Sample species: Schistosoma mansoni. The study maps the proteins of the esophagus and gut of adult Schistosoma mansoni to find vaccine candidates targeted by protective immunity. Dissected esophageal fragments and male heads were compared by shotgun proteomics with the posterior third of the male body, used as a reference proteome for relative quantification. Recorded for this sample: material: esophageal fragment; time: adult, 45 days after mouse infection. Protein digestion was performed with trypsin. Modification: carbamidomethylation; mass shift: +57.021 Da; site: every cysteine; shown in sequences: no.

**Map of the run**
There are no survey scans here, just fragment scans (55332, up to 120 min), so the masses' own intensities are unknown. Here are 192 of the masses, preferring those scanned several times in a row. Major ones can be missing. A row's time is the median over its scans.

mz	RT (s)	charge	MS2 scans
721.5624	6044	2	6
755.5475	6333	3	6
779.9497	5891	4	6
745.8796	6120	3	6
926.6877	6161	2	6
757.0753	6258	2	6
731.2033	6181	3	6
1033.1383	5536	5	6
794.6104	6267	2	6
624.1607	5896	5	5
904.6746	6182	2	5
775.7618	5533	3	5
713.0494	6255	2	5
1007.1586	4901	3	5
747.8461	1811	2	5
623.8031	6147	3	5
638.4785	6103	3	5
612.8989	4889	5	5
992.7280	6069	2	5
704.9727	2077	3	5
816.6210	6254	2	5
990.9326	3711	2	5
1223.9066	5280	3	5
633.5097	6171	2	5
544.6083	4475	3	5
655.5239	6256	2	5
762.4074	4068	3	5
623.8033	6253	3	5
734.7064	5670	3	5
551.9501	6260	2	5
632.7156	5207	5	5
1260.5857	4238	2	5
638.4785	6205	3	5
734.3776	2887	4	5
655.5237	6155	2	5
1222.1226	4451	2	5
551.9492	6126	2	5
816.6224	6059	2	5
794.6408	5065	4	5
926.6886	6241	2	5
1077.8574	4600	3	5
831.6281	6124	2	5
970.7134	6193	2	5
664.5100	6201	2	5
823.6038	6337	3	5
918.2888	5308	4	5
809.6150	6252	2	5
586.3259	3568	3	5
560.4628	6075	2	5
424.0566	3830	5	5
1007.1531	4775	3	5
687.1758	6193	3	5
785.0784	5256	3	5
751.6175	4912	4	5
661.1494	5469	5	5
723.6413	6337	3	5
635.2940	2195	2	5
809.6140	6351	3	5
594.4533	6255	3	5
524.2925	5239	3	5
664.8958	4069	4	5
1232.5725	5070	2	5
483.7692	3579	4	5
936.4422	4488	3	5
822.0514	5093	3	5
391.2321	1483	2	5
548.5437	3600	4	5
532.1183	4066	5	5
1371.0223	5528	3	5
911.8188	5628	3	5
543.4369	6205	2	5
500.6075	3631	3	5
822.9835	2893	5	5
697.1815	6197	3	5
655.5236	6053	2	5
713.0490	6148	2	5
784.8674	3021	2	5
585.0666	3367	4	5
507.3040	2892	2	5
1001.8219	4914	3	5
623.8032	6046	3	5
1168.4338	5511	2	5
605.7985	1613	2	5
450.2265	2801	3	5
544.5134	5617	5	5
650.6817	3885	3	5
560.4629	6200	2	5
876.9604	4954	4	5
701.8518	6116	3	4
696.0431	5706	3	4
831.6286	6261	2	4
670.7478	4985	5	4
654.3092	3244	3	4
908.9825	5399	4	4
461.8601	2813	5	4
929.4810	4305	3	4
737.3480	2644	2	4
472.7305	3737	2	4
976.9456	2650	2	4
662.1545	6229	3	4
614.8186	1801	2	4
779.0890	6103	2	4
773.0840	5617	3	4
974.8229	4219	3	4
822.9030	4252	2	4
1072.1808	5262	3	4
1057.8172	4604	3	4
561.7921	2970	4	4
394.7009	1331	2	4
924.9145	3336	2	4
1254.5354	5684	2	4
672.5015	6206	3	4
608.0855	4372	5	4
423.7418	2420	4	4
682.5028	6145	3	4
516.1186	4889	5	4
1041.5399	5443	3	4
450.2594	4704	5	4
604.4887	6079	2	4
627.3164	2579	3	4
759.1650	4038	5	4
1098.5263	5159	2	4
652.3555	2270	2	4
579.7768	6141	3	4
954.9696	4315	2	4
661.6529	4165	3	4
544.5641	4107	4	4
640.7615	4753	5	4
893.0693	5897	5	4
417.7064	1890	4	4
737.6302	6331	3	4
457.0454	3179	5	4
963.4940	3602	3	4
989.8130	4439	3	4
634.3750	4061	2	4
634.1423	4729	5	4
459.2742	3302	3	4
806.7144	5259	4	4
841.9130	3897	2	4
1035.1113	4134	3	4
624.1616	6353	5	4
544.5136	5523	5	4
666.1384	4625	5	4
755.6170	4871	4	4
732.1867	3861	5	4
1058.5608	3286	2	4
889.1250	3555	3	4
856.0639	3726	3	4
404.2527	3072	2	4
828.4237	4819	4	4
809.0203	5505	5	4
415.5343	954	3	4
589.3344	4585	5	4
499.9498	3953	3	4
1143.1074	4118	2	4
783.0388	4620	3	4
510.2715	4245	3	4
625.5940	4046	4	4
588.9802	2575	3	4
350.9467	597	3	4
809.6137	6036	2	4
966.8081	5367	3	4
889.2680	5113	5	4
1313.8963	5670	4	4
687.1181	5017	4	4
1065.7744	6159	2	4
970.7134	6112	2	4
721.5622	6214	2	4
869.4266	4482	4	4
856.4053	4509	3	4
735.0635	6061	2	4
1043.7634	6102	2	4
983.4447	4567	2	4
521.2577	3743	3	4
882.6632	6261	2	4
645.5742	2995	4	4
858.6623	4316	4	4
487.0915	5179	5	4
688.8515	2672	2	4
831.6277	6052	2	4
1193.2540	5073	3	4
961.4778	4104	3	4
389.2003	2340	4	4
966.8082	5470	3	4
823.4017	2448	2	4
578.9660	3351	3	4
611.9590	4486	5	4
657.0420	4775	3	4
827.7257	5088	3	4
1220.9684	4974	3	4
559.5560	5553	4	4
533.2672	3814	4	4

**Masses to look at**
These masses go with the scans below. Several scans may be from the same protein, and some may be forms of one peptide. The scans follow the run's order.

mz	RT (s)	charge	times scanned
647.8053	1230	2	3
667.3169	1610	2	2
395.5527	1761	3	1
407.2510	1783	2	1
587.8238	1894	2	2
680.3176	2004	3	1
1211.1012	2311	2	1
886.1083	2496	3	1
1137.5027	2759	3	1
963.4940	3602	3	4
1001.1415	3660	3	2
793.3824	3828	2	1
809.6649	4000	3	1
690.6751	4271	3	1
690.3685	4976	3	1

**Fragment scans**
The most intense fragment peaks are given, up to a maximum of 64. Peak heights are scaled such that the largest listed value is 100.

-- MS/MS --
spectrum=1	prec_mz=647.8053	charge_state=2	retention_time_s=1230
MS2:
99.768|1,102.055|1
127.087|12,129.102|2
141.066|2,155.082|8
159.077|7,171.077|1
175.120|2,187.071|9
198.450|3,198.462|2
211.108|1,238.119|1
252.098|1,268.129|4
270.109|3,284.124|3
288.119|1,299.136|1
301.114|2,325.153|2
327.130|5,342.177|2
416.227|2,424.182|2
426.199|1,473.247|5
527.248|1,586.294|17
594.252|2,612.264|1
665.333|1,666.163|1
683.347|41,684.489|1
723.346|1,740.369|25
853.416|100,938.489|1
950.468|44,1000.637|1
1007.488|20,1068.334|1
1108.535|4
Peaks accounted for: y1 (175.120), y4 (416.227), y5 (473.247), y6 (586.294), y7 (683.347), y7++ (342.177), y8 (740.369), y9 (853.416), y10 (950.468), y11 (1007.488), y12 (1108.535), b2 (187.071), b3 (288.119), b7 (612.264), y7-H2O (665.333), y8-NH3 (723.346), b3-H2O (270.109), b4-H2O (327.130), b5-H2O (424.182), b7-H2O (594.252), a2 (159.077), GP-CO internal (127.087), GP internal (155.082), P(ox)G internal (171.077), PP(ox) internal (211.108), GPP(ox) internal (268.129), GPSG internal (299.136), GPP(ox)G internal (325.153), Imm-E (102.055)
Call: GETGPP(ox)GPP(ox)GPSGR 0.75; or other 0.25
Protein: Fibrillar collagen NC1 domain-containing protein (G4VFE1), if the peptide is right

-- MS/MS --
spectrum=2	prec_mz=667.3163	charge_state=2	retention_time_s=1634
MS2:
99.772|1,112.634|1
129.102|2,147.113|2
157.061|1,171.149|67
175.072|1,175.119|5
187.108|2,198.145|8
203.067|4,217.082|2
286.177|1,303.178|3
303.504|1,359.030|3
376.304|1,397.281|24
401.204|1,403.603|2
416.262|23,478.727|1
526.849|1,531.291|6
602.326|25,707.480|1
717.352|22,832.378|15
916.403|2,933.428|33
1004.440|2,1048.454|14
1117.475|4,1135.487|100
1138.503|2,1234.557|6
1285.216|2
Peaks accounted for: y1 (175.119), y2 (303.178), y3 (416.262), y4 (531.291), y5 (602.326), y6 (717.352), y7 (832.378), y8 (933.428), y9 (1048.454), y10 (1135.487), y11 (1234.557), b3 (286.177), b4 (401.204), y8-NH3 (916.403), y10-H2O (1117.475), a2 (171.149), SD-CO internal (175.072), VS internal (187.108), SD internal (203.067), DT internal (217.082)
Call: VVSDTDDADLQR 0.99
Protein: Eukaryotic translation initiation factor 2 subunit 1 (Q95W35)

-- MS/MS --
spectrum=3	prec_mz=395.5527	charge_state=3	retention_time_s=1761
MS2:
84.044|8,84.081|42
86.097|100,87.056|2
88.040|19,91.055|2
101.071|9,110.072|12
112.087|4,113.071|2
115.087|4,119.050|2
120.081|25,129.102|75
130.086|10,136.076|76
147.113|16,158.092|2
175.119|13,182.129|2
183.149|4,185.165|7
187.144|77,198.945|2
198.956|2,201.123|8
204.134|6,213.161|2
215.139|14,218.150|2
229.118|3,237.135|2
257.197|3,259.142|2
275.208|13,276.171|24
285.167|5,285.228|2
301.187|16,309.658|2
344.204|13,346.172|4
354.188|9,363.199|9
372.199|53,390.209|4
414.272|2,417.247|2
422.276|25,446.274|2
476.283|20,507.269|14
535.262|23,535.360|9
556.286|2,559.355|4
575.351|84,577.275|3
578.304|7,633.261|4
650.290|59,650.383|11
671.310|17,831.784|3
Peaks accounted for: y1 (147.113), y2 (275.208), y3 (422.276), y4 (535.360), y5 (650.383), b3 (285.167), b4 (372.199), b5 (535.262), b6 (650.290), y1-H2O (129.102), y1-NH3 (130.086), y2-H2O (257.197), b4-H2O (354.188), b6-NH3 (633.261), a4 (344.204), a5 (507.269), DI-CO internal (201.123), DI internal (229.118), FK internal (276.171), Imm-K-NH3 (84.081), Imm-L/I (86.097), Imm-D (88.040), Imm-R-NH3 (112.087), Imm-F (120.081), Imm-Y (136.076)
Call: RAGSYDIFKK 0.99
Protein: Eukaryotic translation initiation factor 2 subunit 1 (Q95W35)

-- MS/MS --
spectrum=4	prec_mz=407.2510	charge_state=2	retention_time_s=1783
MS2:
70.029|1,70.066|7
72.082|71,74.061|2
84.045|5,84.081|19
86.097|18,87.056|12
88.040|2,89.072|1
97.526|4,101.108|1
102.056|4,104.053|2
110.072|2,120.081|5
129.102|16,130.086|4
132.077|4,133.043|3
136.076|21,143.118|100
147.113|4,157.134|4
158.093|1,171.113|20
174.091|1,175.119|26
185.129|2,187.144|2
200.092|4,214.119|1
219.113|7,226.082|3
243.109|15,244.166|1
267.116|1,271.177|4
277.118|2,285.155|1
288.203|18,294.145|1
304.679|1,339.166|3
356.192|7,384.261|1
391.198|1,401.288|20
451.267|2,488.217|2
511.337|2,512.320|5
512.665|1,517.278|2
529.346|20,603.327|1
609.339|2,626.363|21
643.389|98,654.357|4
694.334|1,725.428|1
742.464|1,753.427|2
Peaks accounted for: y1 (175.119), y2 (288.203), y3 (401.288), y4 (529.346), y5 (643.389), y6 (742.464), b2 (171.113), b3 (285.155), y1-NH3 (158.093), y2-NH3 (271.177), y3-NH3 (384.261), y4-H2O (511.337), y4-NH3 (512.320), y5-NH3 (626.363), y6-NH3 (725.428), a2 (143.118), VN internal (214.119), NQ internal (243.109), NQI internal (356.192), Imm-V (72.082), Imm-Q-NH3 (84.045), Imm-L/I (86.097), Imm-N (87.056)
Call: AVNQILR 0.98
Protein: Eukaryotic translation initiation factor 2 subunit 1 (Q95W35)

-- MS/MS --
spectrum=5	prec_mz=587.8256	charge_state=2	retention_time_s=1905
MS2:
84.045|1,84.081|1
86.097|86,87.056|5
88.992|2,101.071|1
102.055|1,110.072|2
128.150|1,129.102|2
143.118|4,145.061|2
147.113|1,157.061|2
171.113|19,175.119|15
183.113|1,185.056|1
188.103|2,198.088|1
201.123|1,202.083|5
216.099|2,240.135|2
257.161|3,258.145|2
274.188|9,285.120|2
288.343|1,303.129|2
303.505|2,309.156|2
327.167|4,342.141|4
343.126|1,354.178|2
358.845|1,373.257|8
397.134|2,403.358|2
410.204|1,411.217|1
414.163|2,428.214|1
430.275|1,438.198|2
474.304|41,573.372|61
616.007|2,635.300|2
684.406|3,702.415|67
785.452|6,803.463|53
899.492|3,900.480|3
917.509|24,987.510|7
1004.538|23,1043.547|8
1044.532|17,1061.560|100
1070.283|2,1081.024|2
Peaks accounted for: y1 (175.119), y2 (274.188), y3 (373.257), y4 (474.304), y5 (573.372), y6 (702.415), y7 (803.463), y8 (917.509), y9 (1004.538), y10 (1061.560), b2 (171.113), b3 (258.145), y2-NH3 (257.161), y6-H2O (684.406), y7-H2O (785.452), y8-H2O (899.492), y8-NH3 (900.480), y9-NH3 (987.510), y10-H2O (1043.547), y10-NH3 (1044.532), b3-H2O (240.135), b4-H2O (354.178), a2 (143.118), GS internal (145.061), VT-H2O internal (183.113), NT-CO internal (188.103), NT-H2O internal (198.088), VT internal (201.123), SN internal (202.083), NT internal (216.099), SNT-H2O internal (285.120), SNT internal (303.129), Imm-E-H2O (84.045), Imm-L/I (86.097), Imm-N (87.056), Imm-E (102.055)
Call: IGSNTEVTVVR 0.99
Protein: Eukaryotic translation initiation factor 2 subunit 1 (Q95W35)

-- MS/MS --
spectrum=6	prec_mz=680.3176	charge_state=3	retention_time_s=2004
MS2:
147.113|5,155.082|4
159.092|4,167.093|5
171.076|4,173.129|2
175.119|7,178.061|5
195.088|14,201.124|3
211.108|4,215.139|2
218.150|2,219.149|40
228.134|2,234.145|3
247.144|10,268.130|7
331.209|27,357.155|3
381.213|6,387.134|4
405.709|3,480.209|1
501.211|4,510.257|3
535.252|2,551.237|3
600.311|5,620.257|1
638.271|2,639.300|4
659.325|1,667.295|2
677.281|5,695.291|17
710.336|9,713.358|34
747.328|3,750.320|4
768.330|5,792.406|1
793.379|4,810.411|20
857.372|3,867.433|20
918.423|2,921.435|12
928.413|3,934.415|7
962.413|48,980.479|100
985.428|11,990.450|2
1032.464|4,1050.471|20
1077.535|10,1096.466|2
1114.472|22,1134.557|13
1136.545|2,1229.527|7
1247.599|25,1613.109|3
Peaks accounted for: y1 (175.119), y3 (331.209), y6 (600.311), y7 (713.358), y8 (810.411), y8++ (405.709), y9 (867.433), y10 (980.479), y11 (1077.535), y12 (1134.557), y13 (1247.599), b2 (195.088), b5 (551.237), b6 (638.271), b7 (695.291), b10 (962.413), b13 (1229.527), y8-H2O (792.406), y8-NH3 (793.379), b6-H2O (620.257), b7-H2O (677.281), a2 (167.093), a7 (667.295), a10 (934.415), GP internal (155.082), P(ox)G internal (171.076), PP(ox) internal (211.108), GPP(ox) internal (268.130), P(ox)GW internal (357.155), PP(ox)GPD internal (480.209), P(ox)GWSG internal (501.211), PP(ox)GPP(ox)G internal (535.252), Imm-W (159.092)
Call: GHP(ox)GWSGPP(ox)GPP(ox)GPP(ox)GPDGVR 0.70; or other 0.30
Protein: Fibrillar collagen NC1 domain-containing protein (G4VFE1), if the peptide is right

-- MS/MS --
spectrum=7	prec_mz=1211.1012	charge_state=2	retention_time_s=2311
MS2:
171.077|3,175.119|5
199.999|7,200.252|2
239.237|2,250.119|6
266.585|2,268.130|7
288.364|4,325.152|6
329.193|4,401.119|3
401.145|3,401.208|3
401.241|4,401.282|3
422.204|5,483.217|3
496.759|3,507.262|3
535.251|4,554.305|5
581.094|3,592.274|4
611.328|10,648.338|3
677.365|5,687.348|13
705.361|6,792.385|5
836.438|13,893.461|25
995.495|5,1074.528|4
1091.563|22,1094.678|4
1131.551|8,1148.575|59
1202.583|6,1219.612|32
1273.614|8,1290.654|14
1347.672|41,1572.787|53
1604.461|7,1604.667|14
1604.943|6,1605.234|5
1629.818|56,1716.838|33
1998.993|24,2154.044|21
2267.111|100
Peaks accounted for: y1 (175.119), y3 (329.193), y5 (554.305), y6 (611.328), y8 (836.438), y9 (893.461), y11 (1091.563), y12 (1148.575), y13 (1219.612), y14 (1290.654), y15 (1347.672), y17 (1572.787), y18 (1629.818), y19 (1716.838), y24 (2154.044), y25 (2267.111), b3 (268.130), b4 (325.152), b5 (422.204), b6 (535.251), b7 (592.274), b8 (705.361), b9 (792.385), b12 (1074.528), b13 (1131.551), b14 (1202.583), b15 (1273.614), b3-H2O (250.119), b8-H2O (687.348), a8 (677.365), P(ox)G internal (171.077)
Call: GPP(ox)GPP(ox)GLSGPQGAAGPTGPQGPQGPR 0.70; or other 0.30
Protein: Fibrillar collagen NC1 domain-containing protein (G4VFE1), if the peptide is right

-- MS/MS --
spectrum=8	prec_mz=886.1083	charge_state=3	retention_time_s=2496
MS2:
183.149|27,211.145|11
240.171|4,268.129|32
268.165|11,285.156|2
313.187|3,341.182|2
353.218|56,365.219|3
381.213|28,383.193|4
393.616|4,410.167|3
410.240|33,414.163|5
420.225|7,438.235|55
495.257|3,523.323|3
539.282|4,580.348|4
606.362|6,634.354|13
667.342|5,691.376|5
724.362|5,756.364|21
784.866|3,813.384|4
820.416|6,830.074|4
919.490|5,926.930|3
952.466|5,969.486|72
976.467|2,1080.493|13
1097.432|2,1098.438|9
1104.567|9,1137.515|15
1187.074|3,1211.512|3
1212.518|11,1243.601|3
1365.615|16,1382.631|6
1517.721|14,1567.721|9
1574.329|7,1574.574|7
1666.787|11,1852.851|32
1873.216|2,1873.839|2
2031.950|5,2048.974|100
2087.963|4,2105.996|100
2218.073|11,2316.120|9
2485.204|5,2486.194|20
Peaks accounted for: y7 (756.364), y9 (969.486), y13 (1382.631), y15 (1567.721), y16 (1666.787), y18 (1852.851), y18++ (926.930), y19++ (976.467), y20 (2048.974), y21 (2105.996), y23 (2316.120), y24++ (1187.074), y25 (2486.194), y25++ (1243.601), b4 (341.182), b5 (438.235), y9-NH3 (952.466), y13-NH3 (1365.615), y20-NH3 (2031.950), b5-H2O (420.225), a4 (313.187), a5 (410.240), PL-CO internal (183.149), PL internal (211.145), P(ox)GP internal (268.129), GPL internal (268.165), VGQ internal (285.156), PLGP internal (365.219), IP(ox)GP internal (381.213), PVGE internal (383.193), P(ox)GQD internal (414.163), PVGEVG internal (539.282)
Call: GIP(ox)GPLGPVGEVGQP(ox)GQDGRP(ox)GPQGER 0.65; or other 0.35
Protein: Fibrillar collagen NC1 domain-containing protein (G4VFE1), if the peptide is right

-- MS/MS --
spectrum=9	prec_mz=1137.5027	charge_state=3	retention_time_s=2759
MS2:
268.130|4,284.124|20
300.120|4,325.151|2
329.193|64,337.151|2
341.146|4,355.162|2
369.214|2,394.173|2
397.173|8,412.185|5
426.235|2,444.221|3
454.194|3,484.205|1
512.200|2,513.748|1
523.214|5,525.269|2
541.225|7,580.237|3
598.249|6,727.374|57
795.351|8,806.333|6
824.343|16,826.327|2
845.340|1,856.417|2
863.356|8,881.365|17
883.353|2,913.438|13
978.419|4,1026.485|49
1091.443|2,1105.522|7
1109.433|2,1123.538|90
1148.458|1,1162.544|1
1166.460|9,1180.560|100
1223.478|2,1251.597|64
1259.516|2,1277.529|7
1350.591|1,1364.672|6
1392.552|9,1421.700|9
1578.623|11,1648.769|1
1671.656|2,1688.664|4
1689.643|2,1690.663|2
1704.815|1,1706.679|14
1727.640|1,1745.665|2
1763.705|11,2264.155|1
Peaks accounted for: y3 (329.193), y4 (444.221), y7 (727.374), y8 (856.417), y9 (913.438), y10 (1026.485), y10++ (513.748), y11 (1123.538), y12 (1180.560), y13 (1251.597), y14 (1364.672), y15 (1421.700), y18 (1704.815), b3 (268.130), b4 (325.151), b5 (412.185), b6 (541.225), b7 (598.249), b9 (824.343), b10 (881.365), b11 (978.419), b14 (1277.529), b15 (1392.552), b17 (1578.623), b18 (1706.679), b19 (1763.705), y11-H2O (1105.522), y12-H2O (1162.544), b5-H2O (394.173), b6-H2O (523.214), b7-H2O (580.237), b9-H2O (806.333), b10-H2O (863.356), b14-H2O (1259.516), b18-H2O (1688.664), b18-NH3 (1689.643), EGP internal (284.124), P(ox)GE internal (300.120), GPEG internal (341.146), PP(ox)GS internal (355.162), EGPP(ox) internal (397.173), PP(ox)GSE internal (484.205), PP(ox)GED internal (512.200), PEGLAG internal (525.269)
Call: GPP(ox)GSEGPEGPP(ox)GEDGEQGPEGLAGPP(ox)GEP(ox)GLDGPR 0.70; or other 0.30
Protein: Fibrillar collagen NC1 domain-containing protein (G4VFE1), if the peptide is right

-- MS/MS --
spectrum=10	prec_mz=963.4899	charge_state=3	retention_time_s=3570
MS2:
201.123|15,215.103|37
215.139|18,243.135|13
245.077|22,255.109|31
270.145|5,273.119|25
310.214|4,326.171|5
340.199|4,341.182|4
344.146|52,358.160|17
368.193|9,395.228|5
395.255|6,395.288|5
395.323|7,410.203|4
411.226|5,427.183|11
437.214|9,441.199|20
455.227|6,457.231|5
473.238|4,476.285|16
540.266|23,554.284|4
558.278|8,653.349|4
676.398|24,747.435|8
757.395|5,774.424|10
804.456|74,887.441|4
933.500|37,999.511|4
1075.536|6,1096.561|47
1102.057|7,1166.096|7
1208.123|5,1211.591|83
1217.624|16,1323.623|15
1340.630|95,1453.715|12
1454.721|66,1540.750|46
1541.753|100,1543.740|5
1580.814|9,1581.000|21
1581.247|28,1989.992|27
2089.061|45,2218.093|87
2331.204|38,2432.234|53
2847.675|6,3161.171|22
Peaks accounted for: no ion series assigned
Call: no reliable match
A peptide near this m/z would explain some peaks: ANSLSLEDYEGASLSTLR/2 at m/z 963.48, with b3 (273.119), b5 (473.238), y4 (476.285), y6 (676.398), y7 (747.435), y8 (804.456), y9 (933.500), y10 (1096.561), y11 (1211.591), y12 (1340.630), y13 (1453.715), y14 (1540.750)

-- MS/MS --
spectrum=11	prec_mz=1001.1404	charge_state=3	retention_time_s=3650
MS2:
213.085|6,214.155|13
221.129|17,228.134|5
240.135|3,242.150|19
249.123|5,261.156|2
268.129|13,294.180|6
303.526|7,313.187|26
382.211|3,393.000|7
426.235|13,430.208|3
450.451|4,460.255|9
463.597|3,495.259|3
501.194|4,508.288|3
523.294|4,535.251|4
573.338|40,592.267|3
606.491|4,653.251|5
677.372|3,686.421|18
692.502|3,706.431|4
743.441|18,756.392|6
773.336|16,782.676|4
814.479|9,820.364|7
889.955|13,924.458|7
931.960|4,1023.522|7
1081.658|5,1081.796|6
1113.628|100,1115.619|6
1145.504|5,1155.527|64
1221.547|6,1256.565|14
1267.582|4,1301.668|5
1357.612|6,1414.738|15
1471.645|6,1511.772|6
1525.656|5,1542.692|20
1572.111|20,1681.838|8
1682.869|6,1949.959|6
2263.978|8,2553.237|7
Peaks accounted for: y5 (573.338), y6 (686.421), y7 (814.479), y10 (1113.628), y13 (1414.738), y14 (1511.772), y14++ (756.392), y16 (1681.838), y17++ (889.955), y20++ (1023.522), b6 (501.194), b8-H2O (653.251), GPP(ox) internal (268.129), P(ox)PGPP(ox)G internal (535.251)
Call: DGSSGPP(ox)GPMGP(ox)PGPP(ox)GPP(ox)GMP(ox)SVQLPTISR 0.25; or DGSSGPPGPM(ox)GPP(ox)GPP(ox)GPP(ox)GMP(ox)SVQLPTISR 0.10; or other 0.65
The peaks do not settle the modification site.
Protein: Fibrillar collagen NC1 domain-containing protein (G4VFE1), if the peptide is right

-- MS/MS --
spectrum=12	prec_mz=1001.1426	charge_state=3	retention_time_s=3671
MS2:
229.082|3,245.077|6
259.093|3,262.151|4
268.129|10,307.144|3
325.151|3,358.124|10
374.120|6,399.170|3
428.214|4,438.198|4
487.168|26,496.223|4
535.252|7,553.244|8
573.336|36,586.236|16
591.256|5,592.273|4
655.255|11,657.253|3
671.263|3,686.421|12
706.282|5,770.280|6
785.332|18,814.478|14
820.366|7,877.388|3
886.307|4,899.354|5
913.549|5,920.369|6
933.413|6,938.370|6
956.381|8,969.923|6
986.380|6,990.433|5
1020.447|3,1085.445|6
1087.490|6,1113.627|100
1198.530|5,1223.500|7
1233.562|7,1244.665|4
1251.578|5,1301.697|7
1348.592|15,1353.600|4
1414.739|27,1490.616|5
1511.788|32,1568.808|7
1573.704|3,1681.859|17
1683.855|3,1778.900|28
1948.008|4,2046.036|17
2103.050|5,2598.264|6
Peaks accounted for: y2 (262.151), y5 (573.336), y6 (686.421), y7 (814.478), y8 (913.549), y10 (1113.627), y11 (1244.665), y12 (1301.697), y13 (1414.739), y14 (1511.788), y15 (1568.808), y16 (1681.859), y17 (1778.900), y20 (2046.036), y21 (2103.050), y26 (2598.264), b8 (671.263), b10 (899.354), b11 (956.381), b14 (1223.500), b17 (1490.616), b11-H2O (938.370), GPP(ox) internal (268.129), GPP(ox)G internal (325.151), P(ox)GPM internal (399.170), P(ox)SVQ internal (428.214), P(ox)GPP(ox)G internal (438.198), PP(ox)GPM internal (496.223), PP(ox)GPP(ox)G internal (535.252), PP(ox)GPMG internal (553.244)
Call: DGSSGPP(ox)GPMGPP(ox)GPP(ox)GPP(ox)GMP(ox)SVQLPTISR 0.70; or other 0.30
Protein: Fibrillar collagen NC1 domain-containing protein (G4VFE1), if the peptide is right

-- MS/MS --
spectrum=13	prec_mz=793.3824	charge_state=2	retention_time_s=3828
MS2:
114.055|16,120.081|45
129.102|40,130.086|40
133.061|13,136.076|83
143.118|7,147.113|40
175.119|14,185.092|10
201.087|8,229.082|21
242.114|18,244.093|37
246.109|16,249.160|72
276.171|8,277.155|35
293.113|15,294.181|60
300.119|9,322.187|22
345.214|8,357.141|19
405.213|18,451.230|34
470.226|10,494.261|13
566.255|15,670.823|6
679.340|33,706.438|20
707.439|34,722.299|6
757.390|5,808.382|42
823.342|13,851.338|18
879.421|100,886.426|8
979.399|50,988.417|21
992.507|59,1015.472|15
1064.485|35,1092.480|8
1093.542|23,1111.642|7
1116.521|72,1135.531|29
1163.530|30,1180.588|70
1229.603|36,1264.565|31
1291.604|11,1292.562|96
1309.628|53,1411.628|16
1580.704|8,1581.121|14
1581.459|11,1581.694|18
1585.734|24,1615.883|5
Peaks accounted for: y1 (175.119), y2 (322.187), y3 (451.230), y4 (566.255), y5 (679.340), y6 (808.382), y7 (879.421), y8 (992.507), y9 (1093.542), y10 (1180.588), y11 (1309.628), b2 (277.155), y11-H2O (1291.604), a2 (249.160), AE internal (201.087), YE internal (293.113), Imm-F (120.081), Imm-Y (136.076)
Call: LYESTLAELDEFR 0.90
Protein: NADH dehydrogenase [ubiquinone] 1 beta subcomplex subunit 5, mitochondrial (G4LYK7)

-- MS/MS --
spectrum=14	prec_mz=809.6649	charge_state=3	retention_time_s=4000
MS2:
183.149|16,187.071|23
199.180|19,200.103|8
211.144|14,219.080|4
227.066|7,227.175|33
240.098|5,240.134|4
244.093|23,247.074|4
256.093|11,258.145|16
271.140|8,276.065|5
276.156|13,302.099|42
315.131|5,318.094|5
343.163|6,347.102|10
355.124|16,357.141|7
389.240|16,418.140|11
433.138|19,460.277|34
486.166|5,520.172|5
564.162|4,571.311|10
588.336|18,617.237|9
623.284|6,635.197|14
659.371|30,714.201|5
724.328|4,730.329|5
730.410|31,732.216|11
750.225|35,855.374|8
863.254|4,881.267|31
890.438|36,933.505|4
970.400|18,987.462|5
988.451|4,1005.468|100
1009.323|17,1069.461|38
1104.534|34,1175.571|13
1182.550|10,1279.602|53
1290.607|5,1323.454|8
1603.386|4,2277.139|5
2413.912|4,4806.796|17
Peaks accounted for: y2 (276.156), y3 (389.240), y4 (460.277), y5 (588.336), y6 (659.371), y7 (730.410), y8 (890.438), y9 (1005.468), y10 (1104.534), y11 (1175.571), y12 (1290.607), b2 (187.071), b3 (302.099), b4 (433.138), b5 (520.172), b6 (635.197), b7 (750.225), b8 (881.267), b9 (1009.323), b12 (1323.454), y2-H2O (258.145), y5-NH3 (571.311), y9-H2O (987.462), y9-NH3 (988.451), b7-H2O (732.216), b8-H2O (863.254), AQ internal (200.103), MS internal (219.080), QD internal (244.093), DM internal (247.074), AAQ internal (271.140), DC internal (276.065), QDA internal (315.131), SDD internal (318.094), DCA internal (347.102), DCAA internal (418.140)
Call: N(deam)ADMSDDMQQDAVDCAAQALEK 0.99
Protein: Dynein light chain (G4VB75)

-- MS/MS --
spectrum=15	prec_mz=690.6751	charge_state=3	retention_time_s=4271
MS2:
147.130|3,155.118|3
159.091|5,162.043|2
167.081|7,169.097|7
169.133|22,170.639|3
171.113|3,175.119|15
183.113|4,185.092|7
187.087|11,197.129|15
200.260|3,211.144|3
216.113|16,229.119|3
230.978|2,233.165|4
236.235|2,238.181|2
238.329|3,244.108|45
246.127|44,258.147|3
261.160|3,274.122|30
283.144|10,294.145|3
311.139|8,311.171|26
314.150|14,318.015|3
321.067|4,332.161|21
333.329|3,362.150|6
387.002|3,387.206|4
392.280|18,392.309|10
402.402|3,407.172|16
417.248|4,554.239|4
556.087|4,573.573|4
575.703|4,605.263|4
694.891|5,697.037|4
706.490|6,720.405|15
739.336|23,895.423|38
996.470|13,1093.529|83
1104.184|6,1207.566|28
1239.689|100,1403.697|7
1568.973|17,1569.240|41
Peaks accounted for: y1 (175.119), y6 (739.336), y8 (895.423), y9 (996.470), y10 (1093.529), y11 (1207.566), y13 (1403.697), b2 (244.108), b3 (407.172), b4 (554.239), a2 (216.113), TGV internal (258.147), PVN internal (311.171), Imm-W (159.091)
Call: GWYFIPVNPTGVNSSFER 0.99
Protein: NADH dehydrogenase [ubiquinone] 1 beta subcomplex subunit 5, mitochondrial (G4LYK7)

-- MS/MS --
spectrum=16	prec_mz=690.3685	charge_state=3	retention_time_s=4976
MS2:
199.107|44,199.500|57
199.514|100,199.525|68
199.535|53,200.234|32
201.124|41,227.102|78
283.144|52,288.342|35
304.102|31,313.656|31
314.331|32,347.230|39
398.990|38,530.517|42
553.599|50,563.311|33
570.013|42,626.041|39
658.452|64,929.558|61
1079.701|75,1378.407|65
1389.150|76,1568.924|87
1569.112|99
Peaks accounted for: y3 (347.230), y6 (658.452), y9 (929.558), a2 (283.144)
Call: FYEDLFPEVGDVVLVTVK 0.60; or other 0.40
Protein: Eukaryotic translation initiation factor 2 subunit 1 (Q95W35), if the peptide is right

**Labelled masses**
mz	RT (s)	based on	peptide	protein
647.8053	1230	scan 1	GETGPP(ox)GPP(ox)GPSGR (uncertain)	Fibrillar collagen NC1 domain-containing protein (G4VFE1), if the peptide is right
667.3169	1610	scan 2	VVSDTDDADLQR	Eukaryotic translation initiation factor 2 subunit 1 (Q95W35)
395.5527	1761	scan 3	RAGSYDIFKK	Eukaryotic translation initiation factor 2 subunit 1 (Q95W35)
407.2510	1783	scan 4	AVNQILR	Eukaryotic translation initiation factor 2 subunit 1 (Q95W35)
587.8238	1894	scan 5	IGSNTEVTVVR	Eukaryotic translation initiation factor 2 subunit 1 (Q95W35)
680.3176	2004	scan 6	GHP(ox)GWSGPP(ox)GPP(ox)GPP(ox)GPDGVR (uncertain)	Fibrillar collagen NC1 domain-containing protein (G4VFE1), if the peptide is right
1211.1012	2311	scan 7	GPP(ox)GPP(ox)GLSGPQGAAGPTGPQGPQGPR (uncertain)	Fibrillar collagen NC1 domain-containing protein (G4VFE1), if the peptide is right
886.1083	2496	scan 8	GIP(ox)GPLGPVGEVGQP(ox)GQDGRP(ox)GPQGER (uncertain)	Fibrillar collagen NC1 domain-containing protein (G4VFE1), if the peptide is right
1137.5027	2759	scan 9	GPP(ox)GSEGPEGPP(ox)GEDGEQGPEGLAGPP(ox)GEP(ox)GLDGPR (uncertain)	Fibrillar collagen NC1 domain-containing protein (G4VFE1), if the peptide is right
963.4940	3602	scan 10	unknown	-
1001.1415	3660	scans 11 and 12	DGSSGPP(ox)GPMGPP(ox)GPP(ox)GPP(ox)GMP(ox)SVQLPTISR (uncertain)	Fibrillar collagen NC1 domain-containing protein (G4VFE1), if the peptide is right
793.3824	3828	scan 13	LYESTLAELDEFR	NADH dehydrogenase [ubiquinone] 1 beta subcomplex subunit 5, mitochondrial (G4LYK7)
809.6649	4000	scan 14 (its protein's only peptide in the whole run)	N(deam)ADMSDDMQQDAVDCAAQALEK	Dynein light chain (G4VB75) (rests on one peptide)
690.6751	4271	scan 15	GWYFIPVNPTGVNSSFER	NADH dehydrogenase [ubiquinone] 1 beta subcomplex subunit 5, mitochondrial (G4LYK7)
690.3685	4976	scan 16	FYEDLFPEVGDVVLVTVK (uncertain)	Eukaryotic translation initiation factor 2 subunit 1 (Q95W35), if the peptide is right

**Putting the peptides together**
- Scans 2, 3, 4 and 5: 4 peptides of Eukaryotic translation initiation factor 2 subunit 1 (Q95W35). These scans cover residues 64-74, 106-112, 144-153 and 275-286 of its 328 residues. Scan 16 may belong here too.
- Scans 13 and 15: 2 peptides of NADH dehydrogenase [ubiquinone] 1 beta subcomplex subunit 5, mitochondrial (G4LYK7). These scans cover residues 139-151 and 175-192 of its 205 residues.